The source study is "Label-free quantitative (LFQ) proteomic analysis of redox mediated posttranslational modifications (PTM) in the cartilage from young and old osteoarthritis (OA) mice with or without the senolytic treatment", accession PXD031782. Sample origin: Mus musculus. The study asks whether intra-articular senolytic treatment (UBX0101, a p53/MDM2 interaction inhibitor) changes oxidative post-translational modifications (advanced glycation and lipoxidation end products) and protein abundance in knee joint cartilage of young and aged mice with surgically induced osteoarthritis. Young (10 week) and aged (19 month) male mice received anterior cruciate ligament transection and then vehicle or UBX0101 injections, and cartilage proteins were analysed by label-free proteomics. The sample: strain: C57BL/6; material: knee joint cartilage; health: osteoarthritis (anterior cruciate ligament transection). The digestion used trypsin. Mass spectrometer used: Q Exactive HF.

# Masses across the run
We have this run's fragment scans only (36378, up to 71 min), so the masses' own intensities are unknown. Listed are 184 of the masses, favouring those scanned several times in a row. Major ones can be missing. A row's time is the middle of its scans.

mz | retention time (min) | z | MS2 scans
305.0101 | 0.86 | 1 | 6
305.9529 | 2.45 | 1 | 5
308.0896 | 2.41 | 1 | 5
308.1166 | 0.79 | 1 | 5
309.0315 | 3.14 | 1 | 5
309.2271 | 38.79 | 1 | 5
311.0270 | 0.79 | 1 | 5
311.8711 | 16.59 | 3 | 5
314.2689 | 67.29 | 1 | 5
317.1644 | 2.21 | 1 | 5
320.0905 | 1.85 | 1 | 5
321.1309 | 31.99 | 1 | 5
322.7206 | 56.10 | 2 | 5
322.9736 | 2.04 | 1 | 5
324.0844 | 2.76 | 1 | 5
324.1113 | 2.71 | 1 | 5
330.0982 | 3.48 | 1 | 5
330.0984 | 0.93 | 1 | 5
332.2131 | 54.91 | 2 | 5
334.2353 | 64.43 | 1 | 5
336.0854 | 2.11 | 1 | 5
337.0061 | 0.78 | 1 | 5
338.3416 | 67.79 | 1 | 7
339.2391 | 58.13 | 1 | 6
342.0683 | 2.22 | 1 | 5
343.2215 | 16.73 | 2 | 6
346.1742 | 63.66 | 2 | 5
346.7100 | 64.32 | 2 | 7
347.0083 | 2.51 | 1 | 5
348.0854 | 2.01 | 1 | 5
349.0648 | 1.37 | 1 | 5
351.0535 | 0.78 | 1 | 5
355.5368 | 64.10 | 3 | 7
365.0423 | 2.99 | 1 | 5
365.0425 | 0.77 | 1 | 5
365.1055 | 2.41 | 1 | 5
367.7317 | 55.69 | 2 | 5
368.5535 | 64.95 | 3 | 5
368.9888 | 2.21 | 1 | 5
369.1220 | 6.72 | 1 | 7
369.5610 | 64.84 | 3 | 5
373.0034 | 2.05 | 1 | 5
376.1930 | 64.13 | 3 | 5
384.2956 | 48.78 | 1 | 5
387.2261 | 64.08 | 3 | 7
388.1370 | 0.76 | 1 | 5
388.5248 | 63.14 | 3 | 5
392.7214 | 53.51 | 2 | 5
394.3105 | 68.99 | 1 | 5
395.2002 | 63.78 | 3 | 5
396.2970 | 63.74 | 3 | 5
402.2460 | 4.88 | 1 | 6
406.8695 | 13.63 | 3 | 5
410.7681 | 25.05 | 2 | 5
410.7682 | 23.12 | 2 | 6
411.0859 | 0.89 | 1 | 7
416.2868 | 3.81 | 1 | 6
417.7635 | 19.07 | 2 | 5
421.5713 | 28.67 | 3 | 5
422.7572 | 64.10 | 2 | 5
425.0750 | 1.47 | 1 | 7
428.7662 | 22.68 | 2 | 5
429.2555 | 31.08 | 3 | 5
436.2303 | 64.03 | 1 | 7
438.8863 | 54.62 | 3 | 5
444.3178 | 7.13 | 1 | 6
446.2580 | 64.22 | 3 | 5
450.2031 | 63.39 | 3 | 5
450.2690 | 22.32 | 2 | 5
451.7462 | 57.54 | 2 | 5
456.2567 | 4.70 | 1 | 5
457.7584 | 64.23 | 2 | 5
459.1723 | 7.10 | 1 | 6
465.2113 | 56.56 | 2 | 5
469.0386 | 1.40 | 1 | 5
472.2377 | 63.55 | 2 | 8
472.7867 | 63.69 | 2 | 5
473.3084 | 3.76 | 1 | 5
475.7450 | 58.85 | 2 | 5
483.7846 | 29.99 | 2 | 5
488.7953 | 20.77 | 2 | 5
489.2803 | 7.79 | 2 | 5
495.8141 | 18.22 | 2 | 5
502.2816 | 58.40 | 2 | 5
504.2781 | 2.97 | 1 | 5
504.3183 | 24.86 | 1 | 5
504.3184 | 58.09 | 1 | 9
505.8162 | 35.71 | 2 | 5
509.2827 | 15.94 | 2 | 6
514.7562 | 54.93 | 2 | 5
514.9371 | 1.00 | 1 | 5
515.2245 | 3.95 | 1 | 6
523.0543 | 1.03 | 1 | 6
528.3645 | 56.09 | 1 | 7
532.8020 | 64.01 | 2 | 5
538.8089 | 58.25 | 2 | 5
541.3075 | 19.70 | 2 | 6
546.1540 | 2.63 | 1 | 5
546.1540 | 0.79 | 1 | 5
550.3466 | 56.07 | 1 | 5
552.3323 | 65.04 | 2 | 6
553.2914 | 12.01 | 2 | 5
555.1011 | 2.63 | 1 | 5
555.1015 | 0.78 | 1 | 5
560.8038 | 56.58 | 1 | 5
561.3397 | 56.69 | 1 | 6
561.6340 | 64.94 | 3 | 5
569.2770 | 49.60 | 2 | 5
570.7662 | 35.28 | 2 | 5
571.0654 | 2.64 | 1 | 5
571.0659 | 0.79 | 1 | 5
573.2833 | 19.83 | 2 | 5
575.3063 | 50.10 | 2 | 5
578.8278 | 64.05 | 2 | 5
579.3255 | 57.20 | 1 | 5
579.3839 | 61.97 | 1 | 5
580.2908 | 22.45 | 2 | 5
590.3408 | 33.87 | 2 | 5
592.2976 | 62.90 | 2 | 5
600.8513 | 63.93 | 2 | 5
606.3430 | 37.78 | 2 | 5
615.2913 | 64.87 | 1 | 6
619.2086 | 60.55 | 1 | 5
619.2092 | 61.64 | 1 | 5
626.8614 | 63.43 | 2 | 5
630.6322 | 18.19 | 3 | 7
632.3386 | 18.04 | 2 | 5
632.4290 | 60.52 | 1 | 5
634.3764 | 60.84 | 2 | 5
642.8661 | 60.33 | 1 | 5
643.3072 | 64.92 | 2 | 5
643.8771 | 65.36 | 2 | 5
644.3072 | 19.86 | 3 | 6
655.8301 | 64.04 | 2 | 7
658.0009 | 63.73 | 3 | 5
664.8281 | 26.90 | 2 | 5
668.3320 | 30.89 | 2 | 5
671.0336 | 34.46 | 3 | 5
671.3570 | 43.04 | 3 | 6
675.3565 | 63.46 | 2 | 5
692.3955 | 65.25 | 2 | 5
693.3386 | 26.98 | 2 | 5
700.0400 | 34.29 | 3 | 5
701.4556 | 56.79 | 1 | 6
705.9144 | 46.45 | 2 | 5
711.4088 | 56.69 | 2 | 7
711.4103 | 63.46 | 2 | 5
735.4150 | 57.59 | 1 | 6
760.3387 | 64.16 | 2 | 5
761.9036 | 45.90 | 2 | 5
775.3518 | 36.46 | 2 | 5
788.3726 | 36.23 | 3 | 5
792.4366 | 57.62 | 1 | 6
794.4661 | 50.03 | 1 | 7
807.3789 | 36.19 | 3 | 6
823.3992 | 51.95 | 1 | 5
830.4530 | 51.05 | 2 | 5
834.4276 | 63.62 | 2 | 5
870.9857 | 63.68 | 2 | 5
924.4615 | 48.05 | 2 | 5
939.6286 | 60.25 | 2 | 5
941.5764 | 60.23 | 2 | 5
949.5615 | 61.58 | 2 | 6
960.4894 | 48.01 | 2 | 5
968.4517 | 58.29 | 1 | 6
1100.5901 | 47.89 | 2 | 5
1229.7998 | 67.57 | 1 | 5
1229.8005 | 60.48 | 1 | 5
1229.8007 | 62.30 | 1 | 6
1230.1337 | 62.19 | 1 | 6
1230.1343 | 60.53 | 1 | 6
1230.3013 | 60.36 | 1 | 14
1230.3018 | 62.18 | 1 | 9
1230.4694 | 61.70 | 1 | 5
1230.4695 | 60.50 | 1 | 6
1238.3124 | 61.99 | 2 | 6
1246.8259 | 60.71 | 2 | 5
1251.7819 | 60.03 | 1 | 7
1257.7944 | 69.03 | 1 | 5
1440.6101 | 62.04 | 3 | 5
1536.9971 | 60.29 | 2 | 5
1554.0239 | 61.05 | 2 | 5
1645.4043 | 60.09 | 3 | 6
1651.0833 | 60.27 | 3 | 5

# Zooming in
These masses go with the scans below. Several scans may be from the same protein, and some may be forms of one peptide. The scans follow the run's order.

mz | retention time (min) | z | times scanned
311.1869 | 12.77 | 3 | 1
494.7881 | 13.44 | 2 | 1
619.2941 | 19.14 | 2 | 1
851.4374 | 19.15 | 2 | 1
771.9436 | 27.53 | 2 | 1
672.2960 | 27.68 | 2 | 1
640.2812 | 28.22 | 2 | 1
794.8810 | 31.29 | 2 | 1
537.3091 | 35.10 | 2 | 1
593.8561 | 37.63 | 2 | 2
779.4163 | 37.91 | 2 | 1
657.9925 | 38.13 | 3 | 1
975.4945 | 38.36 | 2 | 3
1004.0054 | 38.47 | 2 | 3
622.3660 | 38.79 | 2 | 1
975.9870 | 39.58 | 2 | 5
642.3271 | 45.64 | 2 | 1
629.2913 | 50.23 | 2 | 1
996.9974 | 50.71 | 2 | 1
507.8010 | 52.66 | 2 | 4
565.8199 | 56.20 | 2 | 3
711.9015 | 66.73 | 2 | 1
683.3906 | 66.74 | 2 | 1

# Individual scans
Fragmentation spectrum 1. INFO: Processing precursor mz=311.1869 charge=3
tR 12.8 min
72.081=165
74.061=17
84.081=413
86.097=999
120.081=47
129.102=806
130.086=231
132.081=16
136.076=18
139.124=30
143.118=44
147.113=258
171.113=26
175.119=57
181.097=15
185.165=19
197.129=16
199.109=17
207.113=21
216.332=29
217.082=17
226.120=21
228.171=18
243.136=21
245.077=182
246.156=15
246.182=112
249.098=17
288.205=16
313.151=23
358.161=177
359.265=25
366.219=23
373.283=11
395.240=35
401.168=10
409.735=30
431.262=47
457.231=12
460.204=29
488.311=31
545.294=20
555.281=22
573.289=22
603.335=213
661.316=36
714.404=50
Peak assignments:
y1	147.113
y1^2+	74.061
y2	246.182
y3	359.265
y4	488.311
y5	603.335
y6^2+	366.219
y7^2+	409.735
b5	573.289
y1-H2O	129.102
y1-NH3	130.086
y2-H2O	228.171
y6-NH3	714.404
b5-H2O	555.281
a5	545.294
internal DE-CO	217.082
internal EL	243.136
internal DE	245.077
internal DEL	358.161
internal DELV	457.231
internal SKDE	460.204
immonium V	72.081
immonium K-NH3	84.081
immonium L/I	86.097
Proposed peptides: {"LSKDELVK": "99%"}
Protein: Collagen alpha-1(VI) chain (Col6a1, Q04857)

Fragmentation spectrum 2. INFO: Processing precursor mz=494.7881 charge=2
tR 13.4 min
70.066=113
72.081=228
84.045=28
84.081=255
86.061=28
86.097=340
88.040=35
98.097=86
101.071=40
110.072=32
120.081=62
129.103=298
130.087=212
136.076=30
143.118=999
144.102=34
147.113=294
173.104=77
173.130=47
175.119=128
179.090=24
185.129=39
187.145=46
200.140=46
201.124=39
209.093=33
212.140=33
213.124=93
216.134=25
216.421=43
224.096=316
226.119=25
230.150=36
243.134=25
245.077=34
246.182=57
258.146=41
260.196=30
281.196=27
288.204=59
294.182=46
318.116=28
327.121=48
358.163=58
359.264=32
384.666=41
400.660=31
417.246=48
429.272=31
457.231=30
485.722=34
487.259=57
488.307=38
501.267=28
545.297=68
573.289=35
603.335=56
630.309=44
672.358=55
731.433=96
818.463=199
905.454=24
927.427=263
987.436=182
Relative to scan 1, this peptide measures about 57.02 Da heavier. The peaks in common include that scan's y1, y2, y3, y4 and y5. Moved by the same mass: scan 1's b5 to 630.309.
Peak assignments:
y1	147.113
y2	246.182
y3	359.264
y4	488.307
y5	603.335
y6	731.433
y7	818.463
b2	258.146
b4	501.267
b5	630.309
y1-H2O	129.103
y1-NH3	130.087
a1	143.118
a2	230.150
internal SK	216.134
internal EL	243.134
internal DE	245.077
internal DEL	358.163
internal DELV	457.231
immonium V	72.081
immonium E-H2O	84.045
immonium K-NH3	84.081
immonium L/I	86.097
immonium D	88.040
Proposed peptides: {"(+57.02)-LSKDELVK": "85%"}
Protein: Collagen alpha-1(VI) chain (Col6a1, Q04857)

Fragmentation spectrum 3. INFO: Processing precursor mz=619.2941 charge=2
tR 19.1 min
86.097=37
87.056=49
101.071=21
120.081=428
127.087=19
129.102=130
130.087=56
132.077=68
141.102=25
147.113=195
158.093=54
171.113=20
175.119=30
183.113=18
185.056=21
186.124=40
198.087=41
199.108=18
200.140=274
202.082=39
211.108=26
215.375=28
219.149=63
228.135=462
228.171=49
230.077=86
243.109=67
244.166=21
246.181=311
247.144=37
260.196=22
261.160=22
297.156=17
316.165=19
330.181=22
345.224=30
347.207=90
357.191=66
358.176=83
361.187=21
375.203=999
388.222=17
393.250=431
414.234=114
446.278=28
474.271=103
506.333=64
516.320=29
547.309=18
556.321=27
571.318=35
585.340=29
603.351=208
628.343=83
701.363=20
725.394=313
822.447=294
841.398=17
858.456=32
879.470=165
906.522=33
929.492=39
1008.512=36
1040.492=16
Peak assignments:
y1	175.119
y3	345.224
y4	474.271
y5	571.318
y6	628.343
y7	725.394
y8	822.447
y9	879.470
y10	1008.512
b2	230.077
y1-NH3	158.093
a1	87.056
a2	202.082
immonium L/I	86.097
Proposed peptides: {"(+57.02)-GDEGPPGPEGLR": "70%"}
Protein: Collagen alpha-1(VI) chain (Col6a1, Q04857), if the peptide is right

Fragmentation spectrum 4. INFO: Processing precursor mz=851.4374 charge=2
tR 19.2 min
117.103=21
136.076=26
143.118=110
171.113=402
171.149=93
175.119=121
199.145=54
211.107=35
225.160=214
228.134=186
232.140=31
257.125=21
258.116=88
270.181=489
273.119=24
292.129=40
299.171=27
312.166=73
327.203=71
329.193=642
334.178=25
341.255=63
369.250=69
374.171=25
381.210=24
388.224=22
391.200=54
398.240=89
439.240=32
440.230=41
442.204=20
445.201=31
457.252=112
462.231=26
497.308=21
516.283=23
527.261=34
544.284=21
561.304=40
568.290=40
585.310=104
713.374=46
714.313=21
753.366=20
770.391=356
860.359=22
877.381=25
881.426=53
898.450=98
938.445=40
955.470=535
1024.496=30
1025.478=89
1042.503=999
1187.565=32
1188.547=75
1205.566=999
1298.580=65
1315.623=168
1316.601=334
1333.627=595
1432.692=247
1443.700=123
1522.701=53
Peak assignments:
y1	175.119
y2	232.140
y3	329.193
y4	457.252
y5	585.310
y6	713.374
y7	770.391
y8	898.450
y9	955.470
y10	1042.503
y11	1205.566
y12	1333.627
y13	1432.692
b2	171.113
b3	270.181
b4	369.250
b5	497.308
y3-NH3	312.166
y4-H2O	439.240
y4-NH3	440.230
y5-NH3	568.290
y7-NH3	753.366
y8-NH3	881.426
y9-NH3	938.445
y10-H2O	1024.496
y10-NH3	1025.478
y11-H2O	1187.565
y11-NH3	1188.547
y12-H2O	1315.623
y12-NH3	1316.601
a2	143.118
a4	341.255
internal VV-CO	171.149
internal VV	199.145
internal VQ	228.134
internal QQ	257.125
internal SGQ	273.119
internal QY	292.129
internal VVQ	327.203
internal VQY	391.200
internal AVVQ	398.240
internal QGQQ	442.204
immonium Y	136.076
Proposed peptides: {"VAVVQYSGQGQQQPGR": "99%"}
Protein: Collagen alpha-1(VI) chain (Col6a1, Q04857)

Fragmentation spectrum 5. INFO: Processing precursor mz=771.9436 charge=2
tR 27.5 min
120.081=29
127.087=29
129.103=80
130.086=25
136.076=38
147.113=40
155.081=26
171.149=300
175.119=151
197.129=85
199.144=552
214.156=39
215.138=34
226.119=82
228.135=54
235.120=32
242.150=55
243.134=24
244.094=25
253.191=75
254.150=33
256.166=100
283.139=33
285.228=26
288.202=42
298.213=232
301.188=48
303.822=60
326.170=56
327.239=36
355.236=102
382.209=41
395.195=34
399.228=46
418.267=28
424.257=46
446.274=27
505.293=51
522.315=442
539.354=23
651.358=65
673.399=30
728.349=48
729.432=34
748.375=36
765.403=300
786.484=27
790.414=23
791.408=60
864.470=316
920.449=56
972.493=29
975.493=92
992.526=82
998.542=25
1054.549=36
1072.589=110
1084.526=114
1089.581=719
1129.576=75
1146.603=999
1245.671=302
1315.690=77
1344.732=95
Peak assignments:
y1	175.119
y2	288.202
y4	522.315
y5	651.358
y6	765.403
y7	864.470
y8	992.526
y9	1089.581
y10	1146.603
y11	1245.671
y12	1344.732
b2	199.144
b3	298.213
y4-NH3	505.293
y6-NH3	748.375
y8-NH3	975.493
y10-NH3	1129.576
a2	171.149
internal GP-CO	127.087
internal GP	155.081
internal PQ	226.119
internal QV	228.135
internal PH	235.120
internal NE	244.094
internal VGP	254.150
internal VVG	256.166
internal GPQ	283.139
internal VVVG	355.236
internal VGPQ	382.209
Proposed peptides: {"VVVVGPQVNEPHIR": "99%"}
Protein: Collagen alpha-1(VI) chain (Col6a1, Q04857)

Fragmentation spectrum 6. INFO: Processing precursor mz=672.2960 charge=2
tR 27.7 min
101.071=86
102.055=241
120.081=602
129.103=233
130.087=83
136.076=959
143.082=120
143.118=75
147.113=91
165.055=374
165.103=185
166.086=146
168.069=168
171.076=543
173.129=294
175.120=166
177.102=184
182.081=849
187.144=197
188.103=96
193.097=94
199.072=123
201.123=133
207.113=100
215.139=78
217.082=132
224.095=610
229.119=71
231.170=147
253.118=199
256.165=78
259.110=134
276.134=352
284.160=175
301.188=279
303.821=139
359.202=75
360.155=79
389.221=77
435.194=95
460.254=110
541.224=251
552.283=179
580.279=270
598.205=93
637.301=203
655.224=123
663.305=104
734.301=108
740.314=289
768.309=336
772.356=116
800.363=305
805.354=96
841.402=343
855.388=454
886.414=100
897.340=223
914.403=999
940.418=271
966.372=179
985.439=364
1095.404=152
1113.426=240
Peak assignments:
y2	231.170
b5	598.205
b6	655.224
b7	768.309
b10	1113.426
b9-H2O	966.372
a7	740.314
immonium E	102.055
Proposed peptides: {"GENHC(+57.02)GIESEIV": "80%"}
Protein: Cathepsin B (Ctsb, P10605), if the peptide is right

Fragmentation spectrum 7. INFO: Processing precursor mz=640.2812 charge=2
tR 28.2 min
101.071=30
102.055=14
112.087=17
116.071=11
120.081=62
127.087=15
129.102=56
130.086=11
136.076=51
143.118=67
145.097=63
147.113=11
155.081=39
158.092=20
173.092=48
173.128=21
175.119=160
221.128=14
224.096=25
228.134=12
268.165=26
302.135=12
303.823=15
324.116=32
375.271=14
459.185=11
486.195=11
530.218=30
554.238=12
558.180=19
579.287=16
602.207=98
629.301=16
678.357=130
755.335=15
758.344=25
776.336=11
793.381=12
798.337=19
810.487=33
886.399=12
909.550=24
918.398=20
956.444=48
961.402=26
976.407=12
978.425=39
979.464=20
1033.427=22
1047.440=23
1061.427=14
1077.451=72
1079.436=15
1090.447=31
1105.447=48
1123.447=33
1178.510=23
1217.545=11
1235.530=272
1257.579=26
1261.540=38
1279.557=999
Peak assignments:
y1	175.119
y5	579.287
y6	678.357
y7	793.381
y8	956.444
y9^2+	554.238
y10	1178.510
b2	173.092
b3	324.116
b5	602.207
b9	976.407
b10	1105.447
y1-NH3	158.092
y9-NH3	1090.447
b2-H2O	155.081
a2	145.097
a10	1077.451
prec	1279.557
immonium E	102.055
immonium R-NH3	112.087
immonium F	120.081
immonium Y	136.076
Proposed peptides: {"TAEYDVAFGER and a sodium ion in place of a proton (+21.982 Da), position not fixed by the fragments": "90%"}
Protein: Collagen alpha-1(VI) chain (Col6a1, Q04857)

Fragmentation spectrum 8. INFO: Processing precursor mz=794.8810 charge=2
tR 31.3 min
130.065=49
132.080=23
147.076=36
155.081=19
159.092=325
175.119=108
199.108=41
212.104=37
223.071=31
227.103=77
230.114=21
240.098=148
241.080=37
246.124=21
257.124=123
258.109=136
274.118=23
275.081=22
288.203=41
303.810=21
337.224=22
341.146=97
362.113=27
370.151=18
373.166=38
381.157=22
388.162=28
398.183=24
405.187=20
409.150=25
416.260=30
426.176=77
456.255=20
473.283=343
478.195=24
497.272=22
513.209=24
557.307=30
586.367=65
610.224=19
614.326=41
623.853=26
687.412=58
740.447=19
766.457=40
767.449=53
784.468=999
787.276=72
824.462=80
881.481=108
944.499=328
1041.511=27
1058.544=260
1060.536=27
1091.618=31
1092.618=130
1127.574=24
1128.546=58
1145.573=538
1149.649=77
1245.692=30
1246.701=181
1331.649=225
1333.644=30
Peak assignments:
y1	175.119
y2	288.203
y3	416.260
y4	473.283
y5	586.367
y6	687.412
y7	784.468
y8	944.499
y9	1058.544
y10	1145.573
y11	1331.649
b2	258.109
y4-NH3	456.255
y7-H2O	766.457
y7-NH3	767.449
y9-NH3	1041.511
y10-H2O	1127.574
y10-NH3	1128.546
b2-H2O	240.098
b2-NH3	241.080
b3-H2O	426.176
b4-H2O	513.209
b6-H2O	787.276
a2	230.114
internal PT	199.108
internal WS-CO	246.124
internal WS	274.118
internal NC(+57.02)	275.081
internal SNC(+57.02)	362.113
internal WSN-H2O	370.151
internal WSN	388.162
internal PTIGQ	497.272
immonium W	159.092
Proposed peptides: {"EQWSNC(+57.02)PTIGQIR": "99%"}
Protein: Cathepsin B (Ctsb, P10605)

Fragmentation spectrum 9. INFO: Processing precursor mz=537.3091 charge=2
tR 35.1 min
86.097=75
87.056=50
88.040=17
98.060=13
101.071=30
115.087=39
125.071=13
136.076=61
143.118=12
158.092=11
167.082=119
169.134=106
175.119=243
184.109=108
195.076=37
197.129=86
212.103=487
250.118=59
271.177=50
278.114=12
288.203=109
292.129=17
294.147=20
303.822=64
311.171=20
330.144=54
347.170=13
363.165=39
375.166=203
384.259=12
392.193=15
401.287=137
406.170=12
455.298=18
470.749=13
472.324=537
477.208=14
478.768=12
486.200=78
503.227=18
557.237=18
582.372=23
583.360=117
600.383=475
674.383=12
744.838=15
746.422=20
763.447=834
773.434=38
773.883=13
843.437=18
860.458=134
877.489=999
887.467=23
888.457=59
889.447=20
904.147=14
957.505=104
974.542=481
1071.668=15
Peak assignments:
y1	175.119
y2	288.203
y3	401.287
y4	472.324
y5	600.383
y6	763.447
y7	877.489
y8	974.542
b2	197.129
b3	311.171
y1-NH3	158.092
y2-NH3	271.177
y3-NH3	384.259
y4-NH3	455.298
y5-NH3	583.360
y6-NH3	746.422
y7-NH3	860.458
b3-NH3	294.147
a2	169.134
internal PN-CO	184.109
internal PN	212.103
internal NY-CO	250.118
internal NY	278.114
internal YQ	292.129
internal YQA	363.165
internal PNY	375.166
internal NYQ	406.170
internal NYQA	477.208
internal PNYQ	503.227
immonium L/I	86.097
immonium N	87.056
immonium Q	101.071
immonium Y	136.076
Proposed peptides: {"VPNYQALLR": "99%"}
Protein: Collagen alpha-1(VI) chain (Col6a1, Q04857)

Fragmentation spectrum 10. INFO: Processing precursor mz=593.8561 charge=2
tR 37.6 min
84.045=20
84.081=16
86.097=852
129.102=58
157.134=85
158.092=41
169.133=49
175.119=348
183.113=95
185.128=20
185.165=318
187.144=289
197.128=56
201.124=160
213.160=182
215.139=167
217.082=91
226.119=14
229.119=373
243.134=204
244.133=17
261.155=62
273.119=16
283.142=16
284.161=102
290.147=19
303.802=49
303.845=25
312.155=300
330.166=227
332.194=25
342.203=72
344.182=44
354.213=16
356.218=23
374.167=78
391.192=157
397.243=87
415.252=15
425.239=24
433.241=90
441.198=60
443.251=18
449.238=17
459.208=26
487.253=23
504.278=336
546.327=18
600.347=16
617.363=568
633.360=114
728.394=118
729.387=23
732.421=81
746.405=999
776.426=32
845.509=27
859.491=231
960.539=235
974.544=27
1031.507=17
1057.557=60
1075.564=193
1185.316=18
Peak assignments:
y2	261.155
y3	332.194
y4	433.241
y5	546.327
y6	633.360
y7	732.421
y8	845.509
y9	974.544
b2	213.160
b3	342.203
y1-H2O	129.102
y2-NH3	244.133
a2	185.165
internal LEL	356.218
immonium E-H2O	84.045
immonium K-NH3	84.081
immonium L/I	86.097
Proposed peptides: {"VLELVSITANK": "99%"}
Protein: Serine hydroxymethyltransferase, mitochondrial (Shmt2, Q9CZN7)
Apparently also in the isolation window: IDTIEIITDR, charge 2, m/z 594.83; its peaks: y1 175.119, b2 229.119, y2 290.147, b3 330.166, y3 391.192, b4 443.251, y4 504.278, y5 617.363, y6 746.405, y7 859.491, y8 960.539, y9 1075.564

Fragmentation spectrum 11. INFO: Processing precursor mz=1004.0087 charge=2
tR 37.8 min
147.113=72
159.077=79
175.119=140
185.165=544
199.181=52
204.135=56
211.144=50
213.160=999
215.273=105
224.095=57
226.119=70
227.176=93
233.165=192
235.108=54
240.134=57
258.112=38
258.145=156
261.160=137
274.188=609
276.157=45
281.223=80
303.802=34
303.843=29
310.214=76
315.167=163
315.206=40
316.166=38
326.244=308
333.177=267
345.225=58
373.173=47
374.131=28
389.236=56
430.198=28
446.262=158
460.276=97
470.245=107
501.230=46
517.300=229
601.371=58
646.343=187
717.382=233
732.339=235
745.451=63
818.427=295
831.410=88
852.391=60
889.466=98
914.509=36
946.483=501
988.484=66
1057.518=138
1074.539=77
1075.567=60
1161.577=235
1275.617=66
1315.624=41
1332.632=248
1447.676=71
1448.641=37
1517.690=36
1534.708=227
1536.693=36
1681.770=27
Peak assignments:
y1	147.113
y2	333.177
y3	446.262
y4	517.300
y5	646.343
y6	717.382
y7	818.427
y8	889.466
y9	946.483
y10	1074.539
y11	1161.577
y12	1275.617
y13	1332.632
y14	1447.676
y15	1534.708
y16	1681.770
b2	213.160
b3	326.244
y2-H2O	315.167
y10-NH3	1057.518
y13-NH3	1315.624
y15-NH3	1517.690
a2	185.165
internal LL-CO	199.181
internal LL	227.176
internal LF-CO	233.165
internal FS	235.108
internal LF	261.160
internal ATAE	373.173
internal SDGN	374.131
Proposed peptides: {"VLLFSDGNSQGATAEAIE(+57.02)K": "65%", "VLLFSDGNSQGATAE(+57.02)AIEK": "5%"}
These differ only in where the modification sits.
Protein: Collagen alpha-1(VI) chain (Col6a1, Q04857), if the peptide is right

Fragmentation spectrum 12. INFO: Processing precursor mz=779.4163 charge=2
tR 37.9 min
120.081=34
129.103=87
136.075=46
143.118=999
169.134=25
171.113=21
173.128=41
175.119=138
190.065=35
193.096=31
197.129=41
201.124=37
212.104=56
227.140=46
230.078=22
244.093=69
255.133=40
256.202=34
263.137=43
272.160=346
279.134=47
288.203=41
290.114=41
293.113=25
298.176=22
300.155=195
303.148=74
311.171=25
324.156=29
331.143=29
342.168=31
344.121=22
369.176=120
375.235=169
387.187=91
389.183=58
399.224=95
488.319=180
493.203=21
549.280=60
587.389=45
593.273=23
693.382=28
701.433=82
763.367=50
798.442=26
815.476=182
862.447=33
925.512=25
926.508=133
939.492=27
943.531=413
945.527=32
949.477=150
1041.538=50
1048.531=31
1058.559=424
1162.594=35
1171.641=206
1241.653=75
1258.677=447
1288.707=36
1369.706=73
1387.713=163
Peak assignments:
y1	175.119
y2	288.203
y3	375.235
y4	488.319
y5	587.389
y6	701.433
y7	815.476
y8	943.531
y9	1058.559
y10	1171.641
y11	1258.677
y12	1387.713
b1	171.113
b2	300.155
b3	387.187
y7-NH3	798.442
y8-H2O	925.512
y8-NH3	926.508
y9-NH3	1041.538
y11-NH3	1241.653
y12-H2O	1369.706
b3-H2O	369.176
a1	143.118
a2	272.160
internal SL-CO	173.128
internal SL	201.124
internal DQ	244.093
Proposed peptides: {"(+57.02)-LESLDQNNVLSIR": "80%"}
Protein: Olfactomedin-4 (Olfm4, Q3UZZ4), if the peptide is right

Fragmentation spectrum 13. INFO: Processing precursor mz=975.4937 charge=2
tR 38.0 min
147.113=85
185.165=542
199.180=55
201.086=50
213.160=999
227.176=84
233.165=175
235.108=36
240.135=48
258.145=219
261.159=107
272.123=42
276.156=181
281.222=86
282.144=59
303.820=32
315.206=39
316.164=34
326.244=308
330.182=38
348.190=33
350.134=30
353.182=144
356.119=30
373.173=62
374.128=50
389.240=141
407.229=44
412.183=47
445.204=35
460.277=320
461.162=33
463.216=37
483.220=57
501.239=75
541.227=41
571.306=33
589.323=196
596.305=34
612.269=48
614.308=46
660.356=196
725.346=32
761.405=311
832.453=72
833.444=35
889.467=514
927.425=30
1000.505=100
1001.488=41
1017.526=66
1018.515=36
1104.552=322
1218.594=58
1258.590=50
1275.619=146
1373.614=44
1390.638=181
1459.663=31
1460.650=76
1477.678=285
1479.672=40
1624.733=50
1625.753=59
Peak assignments:
y1	147.113
y2	276.156
y3	389.240
y4	460.277
y5	589.323
y6	660.356
y7	761.405
y9	889.467
y10	1017.526
y11	1104.552
y12	1218.594
y13	1275.619
y14	1390.638
y15	1477.678
y16	1624.733
b2	213.160
b3	326.244
y2-H2O	258.145
y5-H2O	571.306
y10-NH3	1000.505
y13-NH3	1258.590
y14-NH3	1373.614
y15-H2O	1459.663
y15-NH3	1460.650
a2	185.165
internal LL-CO	199.180
internal AE	201.086
internal LL	227.176
internal LF-CO	233.165
internal FS	235.108
internal LF	261.159
internal AEA	272.123
internal LFS-H2O	330.182
internal LFS	348.190
internal FSD	350.134
internal ATAE	373.173
internal SDGN	374.128
internal LFSD	463.216
Proposed peptides: {"VLLFSDGNSQGATAEAIEK": "99%"}
Protein: Collagen alpha-1(VI) chain (Col6a1, Q04857)

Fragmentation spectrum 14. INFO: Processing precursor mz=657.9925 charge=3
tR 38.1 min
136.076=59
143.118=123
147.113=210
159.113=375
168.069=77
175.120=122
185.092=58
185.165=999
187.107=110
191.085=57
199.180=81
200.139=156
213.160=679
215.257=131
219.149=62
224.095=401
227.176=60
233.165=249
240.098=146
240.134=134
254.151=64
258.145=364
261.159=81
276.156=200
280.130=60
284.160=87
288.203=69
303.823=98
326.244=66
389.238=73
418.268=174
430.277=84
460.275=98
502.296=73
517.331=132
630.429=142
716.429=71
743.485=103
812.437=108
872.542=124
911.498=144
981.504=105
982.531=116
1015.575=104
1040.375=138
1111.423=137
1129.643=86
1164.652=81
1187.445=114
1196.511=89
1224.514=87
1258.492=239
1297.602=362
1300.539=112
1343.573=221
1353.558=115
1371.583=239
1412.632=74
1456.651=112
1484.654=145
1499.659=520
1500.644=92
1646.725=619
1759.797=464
Compared with scan 13, this peptide measures about 21.98 Da heavier. Shared peaks include that scan's b2, b3, y1, y2, y3 and y4. Shifted by that mass: that scan's y13 to 1297.602, y14 to 1412.632, y15 to 1499.659, y16 to 1646.725.
Peak assignments:
y1	147.113
y2	276.156
y3	389.238
y4	460.275
y13	1297.602
y14	1412.632
y15	1499.659
y16	1646.725
y17	1759.797
b2	213.160
b3	326.244
y2-H2O	258.145
a2	185.165
internal LL-CO	199.180
internal LL	227.176
internal LF-CO	233.165
internal LF	261.159
Proposed peptides: {"VLLFSDGNSQGATAEAIEK and a sodium ion in place of a proton (+21.982 Da), position not fixed by the fragments": "90%"}
Protein: Collagen alpha-1(VI) chain (Col6a1, Q04857)

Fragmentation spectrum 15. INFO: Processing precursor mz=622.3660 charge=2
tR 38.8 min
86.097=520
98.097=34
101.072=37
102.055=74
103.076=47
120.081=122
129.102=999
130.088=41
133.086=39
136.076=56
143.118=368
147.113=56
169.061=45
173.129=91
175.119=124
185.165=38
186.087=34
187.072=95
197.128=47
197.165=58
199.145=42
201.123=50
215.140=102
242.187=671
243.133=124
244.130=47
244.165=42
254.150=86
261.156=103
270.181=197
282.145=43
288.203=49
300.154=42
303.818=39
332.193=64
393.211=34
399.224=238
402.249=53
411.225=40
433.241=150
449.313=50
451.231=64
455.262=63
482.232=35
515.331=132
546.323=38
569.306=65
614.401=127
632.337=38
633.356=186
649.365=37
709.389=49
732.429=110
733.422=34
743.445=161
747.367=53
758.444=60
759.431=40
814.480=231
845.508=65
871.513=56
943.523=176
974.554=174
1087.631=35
Compared with scan 10, this peptide measures about 57.02 Da heavier. The peaks in common include that scan's y2, y3, y4, y5, y6, y7, y8 and y9. Shifted by that mass: scan 10's b2 to 270.181, b3 to 399.224.
Peak assignments:
y1	147.113
y2	261.156
y3	332.193
y4	433.241
y5	546.323
y6	633.356
y7	732.429
y8	845.508
y9	974.554
y10	1087.631
b2	270.181
b3	399.224
y1-NH3	130.088
y2-NH3	244.130
a1	129.102
a2	242.187
internal SI-CO	173.129
internal AN	186.087
internal IT-H2O	197.128
internal SI	201.123
internal IT	215.140
internal LE	243.133
immonium L/I	86.097
immonium E	102.055
Proposed peptides: {"(+57.02)-VLELVSITANK": "85%"}
Protein: Serine hydroxymethyltransferase, mitochondrial (Shmt2, Q9CZN7)

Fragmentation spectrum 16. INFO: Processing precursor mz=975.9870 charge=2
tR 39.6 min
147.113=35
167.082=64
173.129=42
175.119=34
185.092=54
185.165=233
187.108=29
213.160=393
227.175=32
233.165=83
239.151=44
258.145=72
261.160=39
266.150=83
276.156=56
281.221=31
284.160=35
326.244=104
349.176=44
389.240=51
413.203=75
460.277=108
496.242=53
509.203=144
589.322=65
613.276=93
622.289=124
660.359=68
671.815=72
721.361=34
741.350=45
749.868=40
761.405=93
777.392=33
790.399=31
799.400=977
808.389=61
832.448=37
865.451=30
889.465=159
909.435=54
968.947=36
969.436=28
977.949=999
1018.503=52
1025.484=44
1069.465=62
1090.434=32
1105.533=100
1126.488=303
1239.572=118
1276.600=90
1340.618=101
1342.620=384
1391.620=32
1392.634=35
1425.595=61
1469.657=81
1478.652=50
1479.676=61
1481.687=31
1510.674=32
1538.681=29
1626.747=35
Compared with scan 13, the neutral mass is about 0.99 Da heavier. The peaks in common include that scan's y1, y2, y3, y4, y5, y6, y7 and y9. Moved by the same mass: that scan's y10 to 1018.503, y11 to 1105.533, y13 to 1276.600, y14 to 1391.620, y15 to 1478.652.
Peak assignments:
y1	147.113
y2	276.156
y3	389.240
y4	460.277
y5	589.322
y6	660.359
y7	761.405
y8	832.448
y9	889.465
y10	1018.503
y11	1105.533
y13	1276.600
y14	1391.620
y15	1478.652
b2	213.160
b3	326.244
y2-H2O	258.145
a2	185.165
y14 13C	1392.634
Proposed peptides: {"VLLFSDGNSQ(+0.98)GATAEAIEK": "99%"}
Protein: Collagen alpha-1(VI) chain (Col6a1, Q04857)

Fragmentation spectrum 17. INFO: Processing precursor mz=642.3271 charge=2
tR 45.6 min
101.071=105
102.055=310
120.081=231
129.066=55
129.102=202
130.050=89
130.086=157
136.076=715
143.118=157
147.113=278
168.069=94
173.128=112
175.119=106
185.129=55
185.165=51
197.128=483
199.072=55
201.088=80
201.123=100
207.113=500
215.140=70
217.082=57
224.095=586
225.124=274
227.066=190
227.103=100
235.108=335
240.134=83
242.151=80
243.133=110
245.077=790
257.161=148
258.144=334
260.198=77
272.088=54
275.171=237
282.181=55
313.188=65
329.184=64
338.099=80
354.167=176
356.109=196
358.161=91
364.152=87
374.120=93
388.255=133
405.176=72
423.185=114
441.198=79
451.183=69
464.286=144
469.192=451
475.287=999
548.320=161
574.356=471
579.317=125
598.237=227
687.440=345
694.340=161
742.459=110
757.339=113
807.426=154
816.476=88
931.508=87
Peak assignments:
y1	147.113
y2	260.198
y4	464.286
y5	579.317
y6	694.340
y7	807.426
b2	235.108
b3	364.152
y1-H2O	129.102
y1-NH3	130.086
a2	207.113
immonium E	102.055
immonium F	120.081
immonium Y	136.076
Proposed peptides: {"YAELLDDGFLK": "99%"}
Protein: Collagen alpha-1(VI) chain (Col6a1, Q04857)

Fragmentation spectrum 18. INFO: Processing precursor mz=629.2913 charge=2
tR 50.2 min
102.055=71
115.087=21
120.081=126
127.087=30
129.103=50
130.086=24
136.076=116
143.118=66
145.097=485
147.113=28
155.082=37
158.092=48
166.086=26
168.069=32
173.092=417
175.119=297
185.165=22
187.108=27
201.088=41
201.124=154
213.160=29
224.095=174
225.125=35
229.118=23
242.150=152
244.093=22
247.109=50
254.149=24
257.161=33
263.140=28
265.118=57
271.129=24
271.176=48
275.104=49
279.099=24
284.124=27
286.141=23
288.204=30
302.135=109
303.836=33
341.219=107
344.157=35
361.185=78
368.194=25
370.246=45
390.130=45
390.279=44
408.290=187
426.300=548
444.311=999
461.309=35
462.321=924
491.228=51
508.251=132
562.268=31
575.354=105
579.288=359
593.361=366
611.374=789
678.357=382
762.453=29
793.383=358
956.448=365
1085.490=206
Compared with scan 7, this peptide measures about 21.98 Da lighter. Recurring here: that scan's b2, y1, y5, y6, y7 and y8. Moved by the same mass: that scan's b3 to 302.135.
Peak assignments:
y1	175.119
y3	361.185
y4	508.251
y5	579.288
y6	678.357
y7	793.383
y8	956.448
y9	1085.490
b2	173.092
b3	302.135
y1-NH3	158.092
y3-NH3	344.157
y4-NH3	491.228
y5-NH3	562.268
b2-H2O	155.082
b3-H2O	284.124
a2	145.097
internal DVA	286.141
immonium E	102.055
immonium F	120.081
immonium Y	136.076
Proposed peptides: {"TAEYDVAFGER": "99%"}
Protein: Collagen alpha-1(VI) chain (Col6a1, Q04857)

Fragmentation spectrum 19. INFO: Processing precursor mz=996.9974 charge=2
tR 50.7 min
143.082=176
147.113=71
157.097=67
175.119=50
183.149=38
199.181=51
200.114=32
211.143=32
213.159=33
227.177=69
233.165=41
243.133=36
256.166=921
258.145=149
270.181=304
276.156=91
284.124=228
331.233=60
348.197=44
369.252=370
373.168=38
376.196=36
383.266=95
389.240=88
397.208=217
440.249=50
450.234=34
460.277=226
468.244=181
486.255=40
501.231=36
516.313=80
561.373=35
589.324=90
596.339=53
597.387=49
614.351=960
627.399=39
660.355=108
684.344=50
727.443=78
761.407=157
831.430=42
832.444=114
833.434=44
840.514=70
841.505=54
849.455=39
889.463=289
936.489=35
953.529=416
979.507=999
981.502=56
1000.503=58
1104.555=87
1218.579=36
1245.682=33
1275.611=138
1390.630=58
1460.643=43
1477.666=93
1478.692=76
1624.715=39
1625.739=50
Against scan 13, this peptide measures about 43.01 Da heavier. The peaks in common include that scan's y7, y9, y11, y12, y13, y14, y15 and y16. Moved by the same mass: that scan's b2 to 256.166, b3 to 369.252.
Peak assignments:
y1	147.113
y2	276.156
y3	389.240
y4	460.277
y5	589.324
y6	660.355
y7	761.407
y8	832.444
y9	889.463
y11	1104.555
y12	1218.579
y13	1275.611
y14	1390.630
y15	1477.666
y16	1624.715
b1	143.082
b2	256.166
b3	369.252
b4	516.313
y2-H2O	258.145
y10-NH3	1000.503
y15-NH3	1460.643
internal LL-CO	199.181
internal LL	227.177
internal IE	243.133
Proposed peptides: {"(+43.01)-VLLFSDGNSQGATAEAIEK": "90%"}
Protein: Collagen alpha-1(VI) chain (Col6a1, Q04857)

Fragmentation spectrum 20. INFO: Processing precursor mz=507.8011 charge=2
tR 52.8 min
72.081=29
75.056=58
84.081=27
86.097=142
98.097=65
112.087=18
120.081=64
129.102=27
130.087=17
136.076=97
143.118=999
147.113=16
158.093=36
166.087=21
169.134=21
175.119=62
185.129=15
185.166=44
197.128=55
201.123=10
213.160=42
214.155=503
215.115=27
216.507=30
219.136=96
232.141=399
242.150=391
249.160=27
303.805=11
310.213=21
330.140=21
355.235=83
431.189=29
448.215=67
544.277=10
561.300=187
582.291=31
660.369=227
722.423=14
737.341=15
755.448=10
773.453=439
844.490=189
Peak assignments:
y1	175.119
y2	232.141
y4	448.215
y5	561.300
y6	660.369
y7	773.453
y8	844.490
b2	242.150
b3	355.235
y1-NH3	158.093
y2-NH3	215.115
y3-NH3	330.140
y4-NH3	431.189
y5-NH3	544.277
y7-H2O	755.448
a1	143.118
a2	214.155
internal AL	185.129
internal LV-CO	185.166
internal LV	213.160
immonium V	72.081
immonium L/I	86.097
immonium R-NH3	112.087
Proposed peptides: {"(+57.02)-IALVITDGR": "85%"}
Protein: Collagen alpha-1(VI) chain (Col6a1, Q04857)

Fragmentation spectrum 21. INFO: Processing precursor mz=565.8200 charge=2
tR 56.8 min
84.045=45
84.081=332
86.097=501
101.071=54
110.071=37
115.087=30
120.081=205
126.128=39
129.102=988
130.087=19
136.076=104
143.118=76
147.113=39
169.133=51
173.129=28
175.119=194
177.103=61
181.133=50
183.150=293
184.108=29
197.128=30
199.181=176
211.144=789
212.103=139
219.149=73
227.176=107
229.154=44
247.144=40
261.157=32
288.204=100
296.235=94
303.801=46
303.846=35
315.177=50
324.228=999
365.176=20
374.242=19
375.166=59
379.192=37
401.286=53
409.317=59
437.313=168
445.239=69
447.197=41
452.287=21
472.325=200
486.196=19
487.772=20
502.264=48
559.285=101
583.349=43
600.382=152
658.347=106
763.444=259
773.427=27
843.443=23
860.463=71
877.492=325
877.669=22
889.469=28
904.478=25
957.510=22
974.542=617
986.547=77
Compared with scan 9, the neutral mass is about 57.02 Da heavier. The peaks in common include that scan's y1, y2, y3, y4, y5, y6, y7 and y8.
Peak assignments:
y1	175.119
y2	288.204
y3	401.286
y4	472.325
y5	600.382
y6	763.444
y7	877.492
y8	974.542
y8^2+	487.772
b7	843.443
y5-NH3	583.349
y7-NH3	860.463
y8-NH3	957.510
a1	129.102
internal PN-CO	184.108
internal LL-CO	199.181
internal PN	212.103
internal LL	227.176
internal PNY	375.166
immonium Q-NH3	84.045
immonium L/I	86.097
immonium Q	101.071
immonium Y	136.076
Proposed peptides: {"(+57.02)-VPNYQALLR": "90%"}
Protein: Collagen alpha-1(VI) chain (Col6a1, Q04857)

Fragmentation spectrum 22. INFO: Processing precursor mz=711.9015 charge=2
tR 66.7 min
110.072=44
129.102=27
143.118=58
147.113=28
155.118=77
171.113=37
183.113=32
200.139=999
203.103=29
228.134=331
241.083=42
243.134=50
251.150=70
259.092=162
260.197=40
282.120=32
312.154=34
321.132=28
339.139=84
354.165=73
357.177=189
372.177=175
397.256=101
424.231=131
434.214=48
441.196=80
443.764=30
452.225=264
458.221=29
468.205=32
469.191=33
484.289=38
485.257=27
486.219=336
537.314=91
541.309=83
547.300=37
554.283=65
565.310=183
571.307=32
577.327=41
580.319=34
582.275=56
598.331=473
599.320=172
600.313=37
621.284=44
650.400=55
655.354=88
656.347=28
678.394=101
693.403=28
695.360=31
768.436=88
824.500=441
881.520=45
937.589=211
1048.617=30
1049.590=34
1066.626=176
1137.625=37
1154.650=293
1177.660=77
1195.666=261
Peak assignments:
y1	147.113
y2	260.197
y3	397.256
y4	484.289
y5	541.309
y6	598.331
y8	824.500
y9	937.589
y10	1066.626
y11	1195.666
b2	228.134
b3	357.177
b4	486.219
y1-H2O	129.102
y6-H2O	580.319
y7-H2O	693.403
y10-H2O	1048.617
y10-NH3	1049.590
y11-H2O	1177.660
b4-H2O	468.205
a2	200.139
internal IG-CO	143.118
internal IG	171.113
internal EE-H2O	241.083
internal LE	243.134
internal HL	251.150
internal EE	259.092
internal GSH	282.120
internal GGSH	339.139
internal LEE-H2O	354.165
internal LEE	372.177
immonium H	110.072
Proposed peptides: {"(+57.02)-GLEELLIGGSHLK": "50%"}
Protein: Collagen alpha-1(VI) chain (Col6a1, Q04857), if the peptide is right

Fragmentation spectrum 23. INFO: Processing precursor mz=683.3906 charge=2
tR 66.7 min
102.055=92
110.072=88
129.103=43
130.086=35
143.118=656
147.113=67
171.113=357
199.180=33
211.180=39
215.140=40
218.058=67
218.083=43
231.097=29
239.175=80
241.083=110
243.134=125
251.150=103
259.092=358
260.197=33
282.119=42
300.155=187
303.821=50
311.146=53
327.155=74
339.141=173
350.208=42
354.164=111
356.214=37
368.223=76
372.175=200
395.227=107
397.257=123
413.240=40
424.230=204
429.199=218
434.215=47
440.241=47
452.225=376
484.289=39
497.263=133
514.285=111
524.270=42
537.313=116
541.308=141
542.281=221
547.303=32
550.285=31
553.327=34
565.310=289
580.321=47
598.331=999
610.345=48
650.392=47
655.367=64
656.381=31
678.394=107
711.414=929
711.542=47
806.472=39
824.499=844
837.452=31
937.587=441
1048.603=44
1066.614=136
Peak assignments:
y1	147.113
y2	260.197
y3	397.257
y4	484.289
y5	541.308
y6	598.331
y7	711.414
y7^2+	356.214
y8	824.499
y9	937.587
b2	171.113
b3	300.155
b4	429.199
b5	542.281
b6	655.367
b12^2+	610.345
y1-H2O	129.103
y1-NH3	130.086
y6-H2O	580.321
b5-H2O	524.270
a2	143.118
a5	514.285
internal LE-CO	215.140
internal EE-CO	231.097
internal EE-H2O	241.083
internal LE	243.134
internal HL	251.150
internal EE	259.092
internal GSH	282.119
internal GGSH	339.141
internal LEE-H2O	354.164
internal LEE	372.175
immonium E	102.055
immonium H	110.072
Proposed peptides: {"GLEELLIGGSHLK": "99%"}
Protein: Collagen alpha-1(VI) chain (Col6a1, Q04857)

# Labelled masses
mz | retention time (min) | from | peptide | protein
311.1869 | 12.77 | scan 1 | LSKDELVK | Col6a1
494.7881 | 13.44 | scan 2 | (+57.02)-LSKDELVK | Col6a1
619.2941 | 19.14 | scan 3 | (+57.02)-GDEGPPGPEGLR (uncertain) | Col6a1, if the peptide is right
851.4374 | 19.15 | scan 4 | VAVVQYSGQGQQQPGR | Col6a1
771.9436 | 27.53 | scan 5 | VVVVGPQVNEPHIR | Col6a1
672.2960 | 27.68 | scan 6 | GENHC(+57.02)GIESEIV (uncertain) | Ctsb, if the peptide is right
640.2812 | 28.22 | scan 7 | TAEYDVAFGER with a sodium ion in place of a proton (+21.982 Da) (unlocalised) | Col6a1
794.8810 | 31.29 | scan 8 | EQWSNC(+57.02)PTIGQIR | Ctsb
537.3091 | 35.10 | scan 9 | VPNYQALLR | Col6a1
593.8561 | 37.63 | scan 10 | VLELVSITANK | Shmt2
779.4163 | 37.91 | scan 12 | (+57.02)-LESLDQNNVLSIR (uncertain) | Olfm4, if the peptide is right
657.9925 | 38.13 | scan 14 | VLLFSDGNSQGATAEAIEK, carrying a sodium ion in place of a proton (+21.982 Da) at an undetermined site | Col6a1
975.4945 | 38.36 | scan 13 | VLLFSDGNSQGATAEAIEK | Col6a1
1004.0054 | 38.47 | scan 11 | VLLFSDGNSQGATAEAIE(+57.02)K (uncertain) | Col6a1, if the peptide is right
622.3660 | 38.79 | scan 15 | (+57.02)-VLELVSITANK | Shmt2
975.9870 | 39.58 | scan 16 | VLLFSDGNSQ(+0.98)GATAEAIEK | Col6a1
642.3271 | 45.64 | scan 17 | YAELLDDGFLK | Col6a1
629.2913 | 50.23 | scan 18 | TAEYDVAFGER | Col6a1
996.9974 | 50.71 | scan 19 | (+43.01)-VLLFSDGNSQGATAEAIEK | Col6a1
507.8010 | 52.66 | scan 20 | (+57.02)-IALVITDGR | Col6a1
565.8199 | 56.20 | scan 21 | (+57.02)-VPNYQALLR | Col6a1
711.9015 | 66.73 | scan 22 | (+57.02)-GLEELLIGGSHLK (uncertain) | Col6a1, if the peptide is right
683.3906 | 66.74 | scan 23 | GLEELLIGGSHLK | Col6a1

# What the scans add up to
- Scans 1, 2, 4, 5, 7, 9, 13, 14, 16, 17, 18, 19, 20, 21 and 23: 9 peptides of Collagen alpha-1(VI) chain (Col6a1, Q04857). These scans cover residues 135-147, 644-651, 722-730, 790-800, 870-885, 936-954, 968-981, 988-998 and 1003-1011 of its 1025 residues. Scans 3, 11 and 22 may belong here too.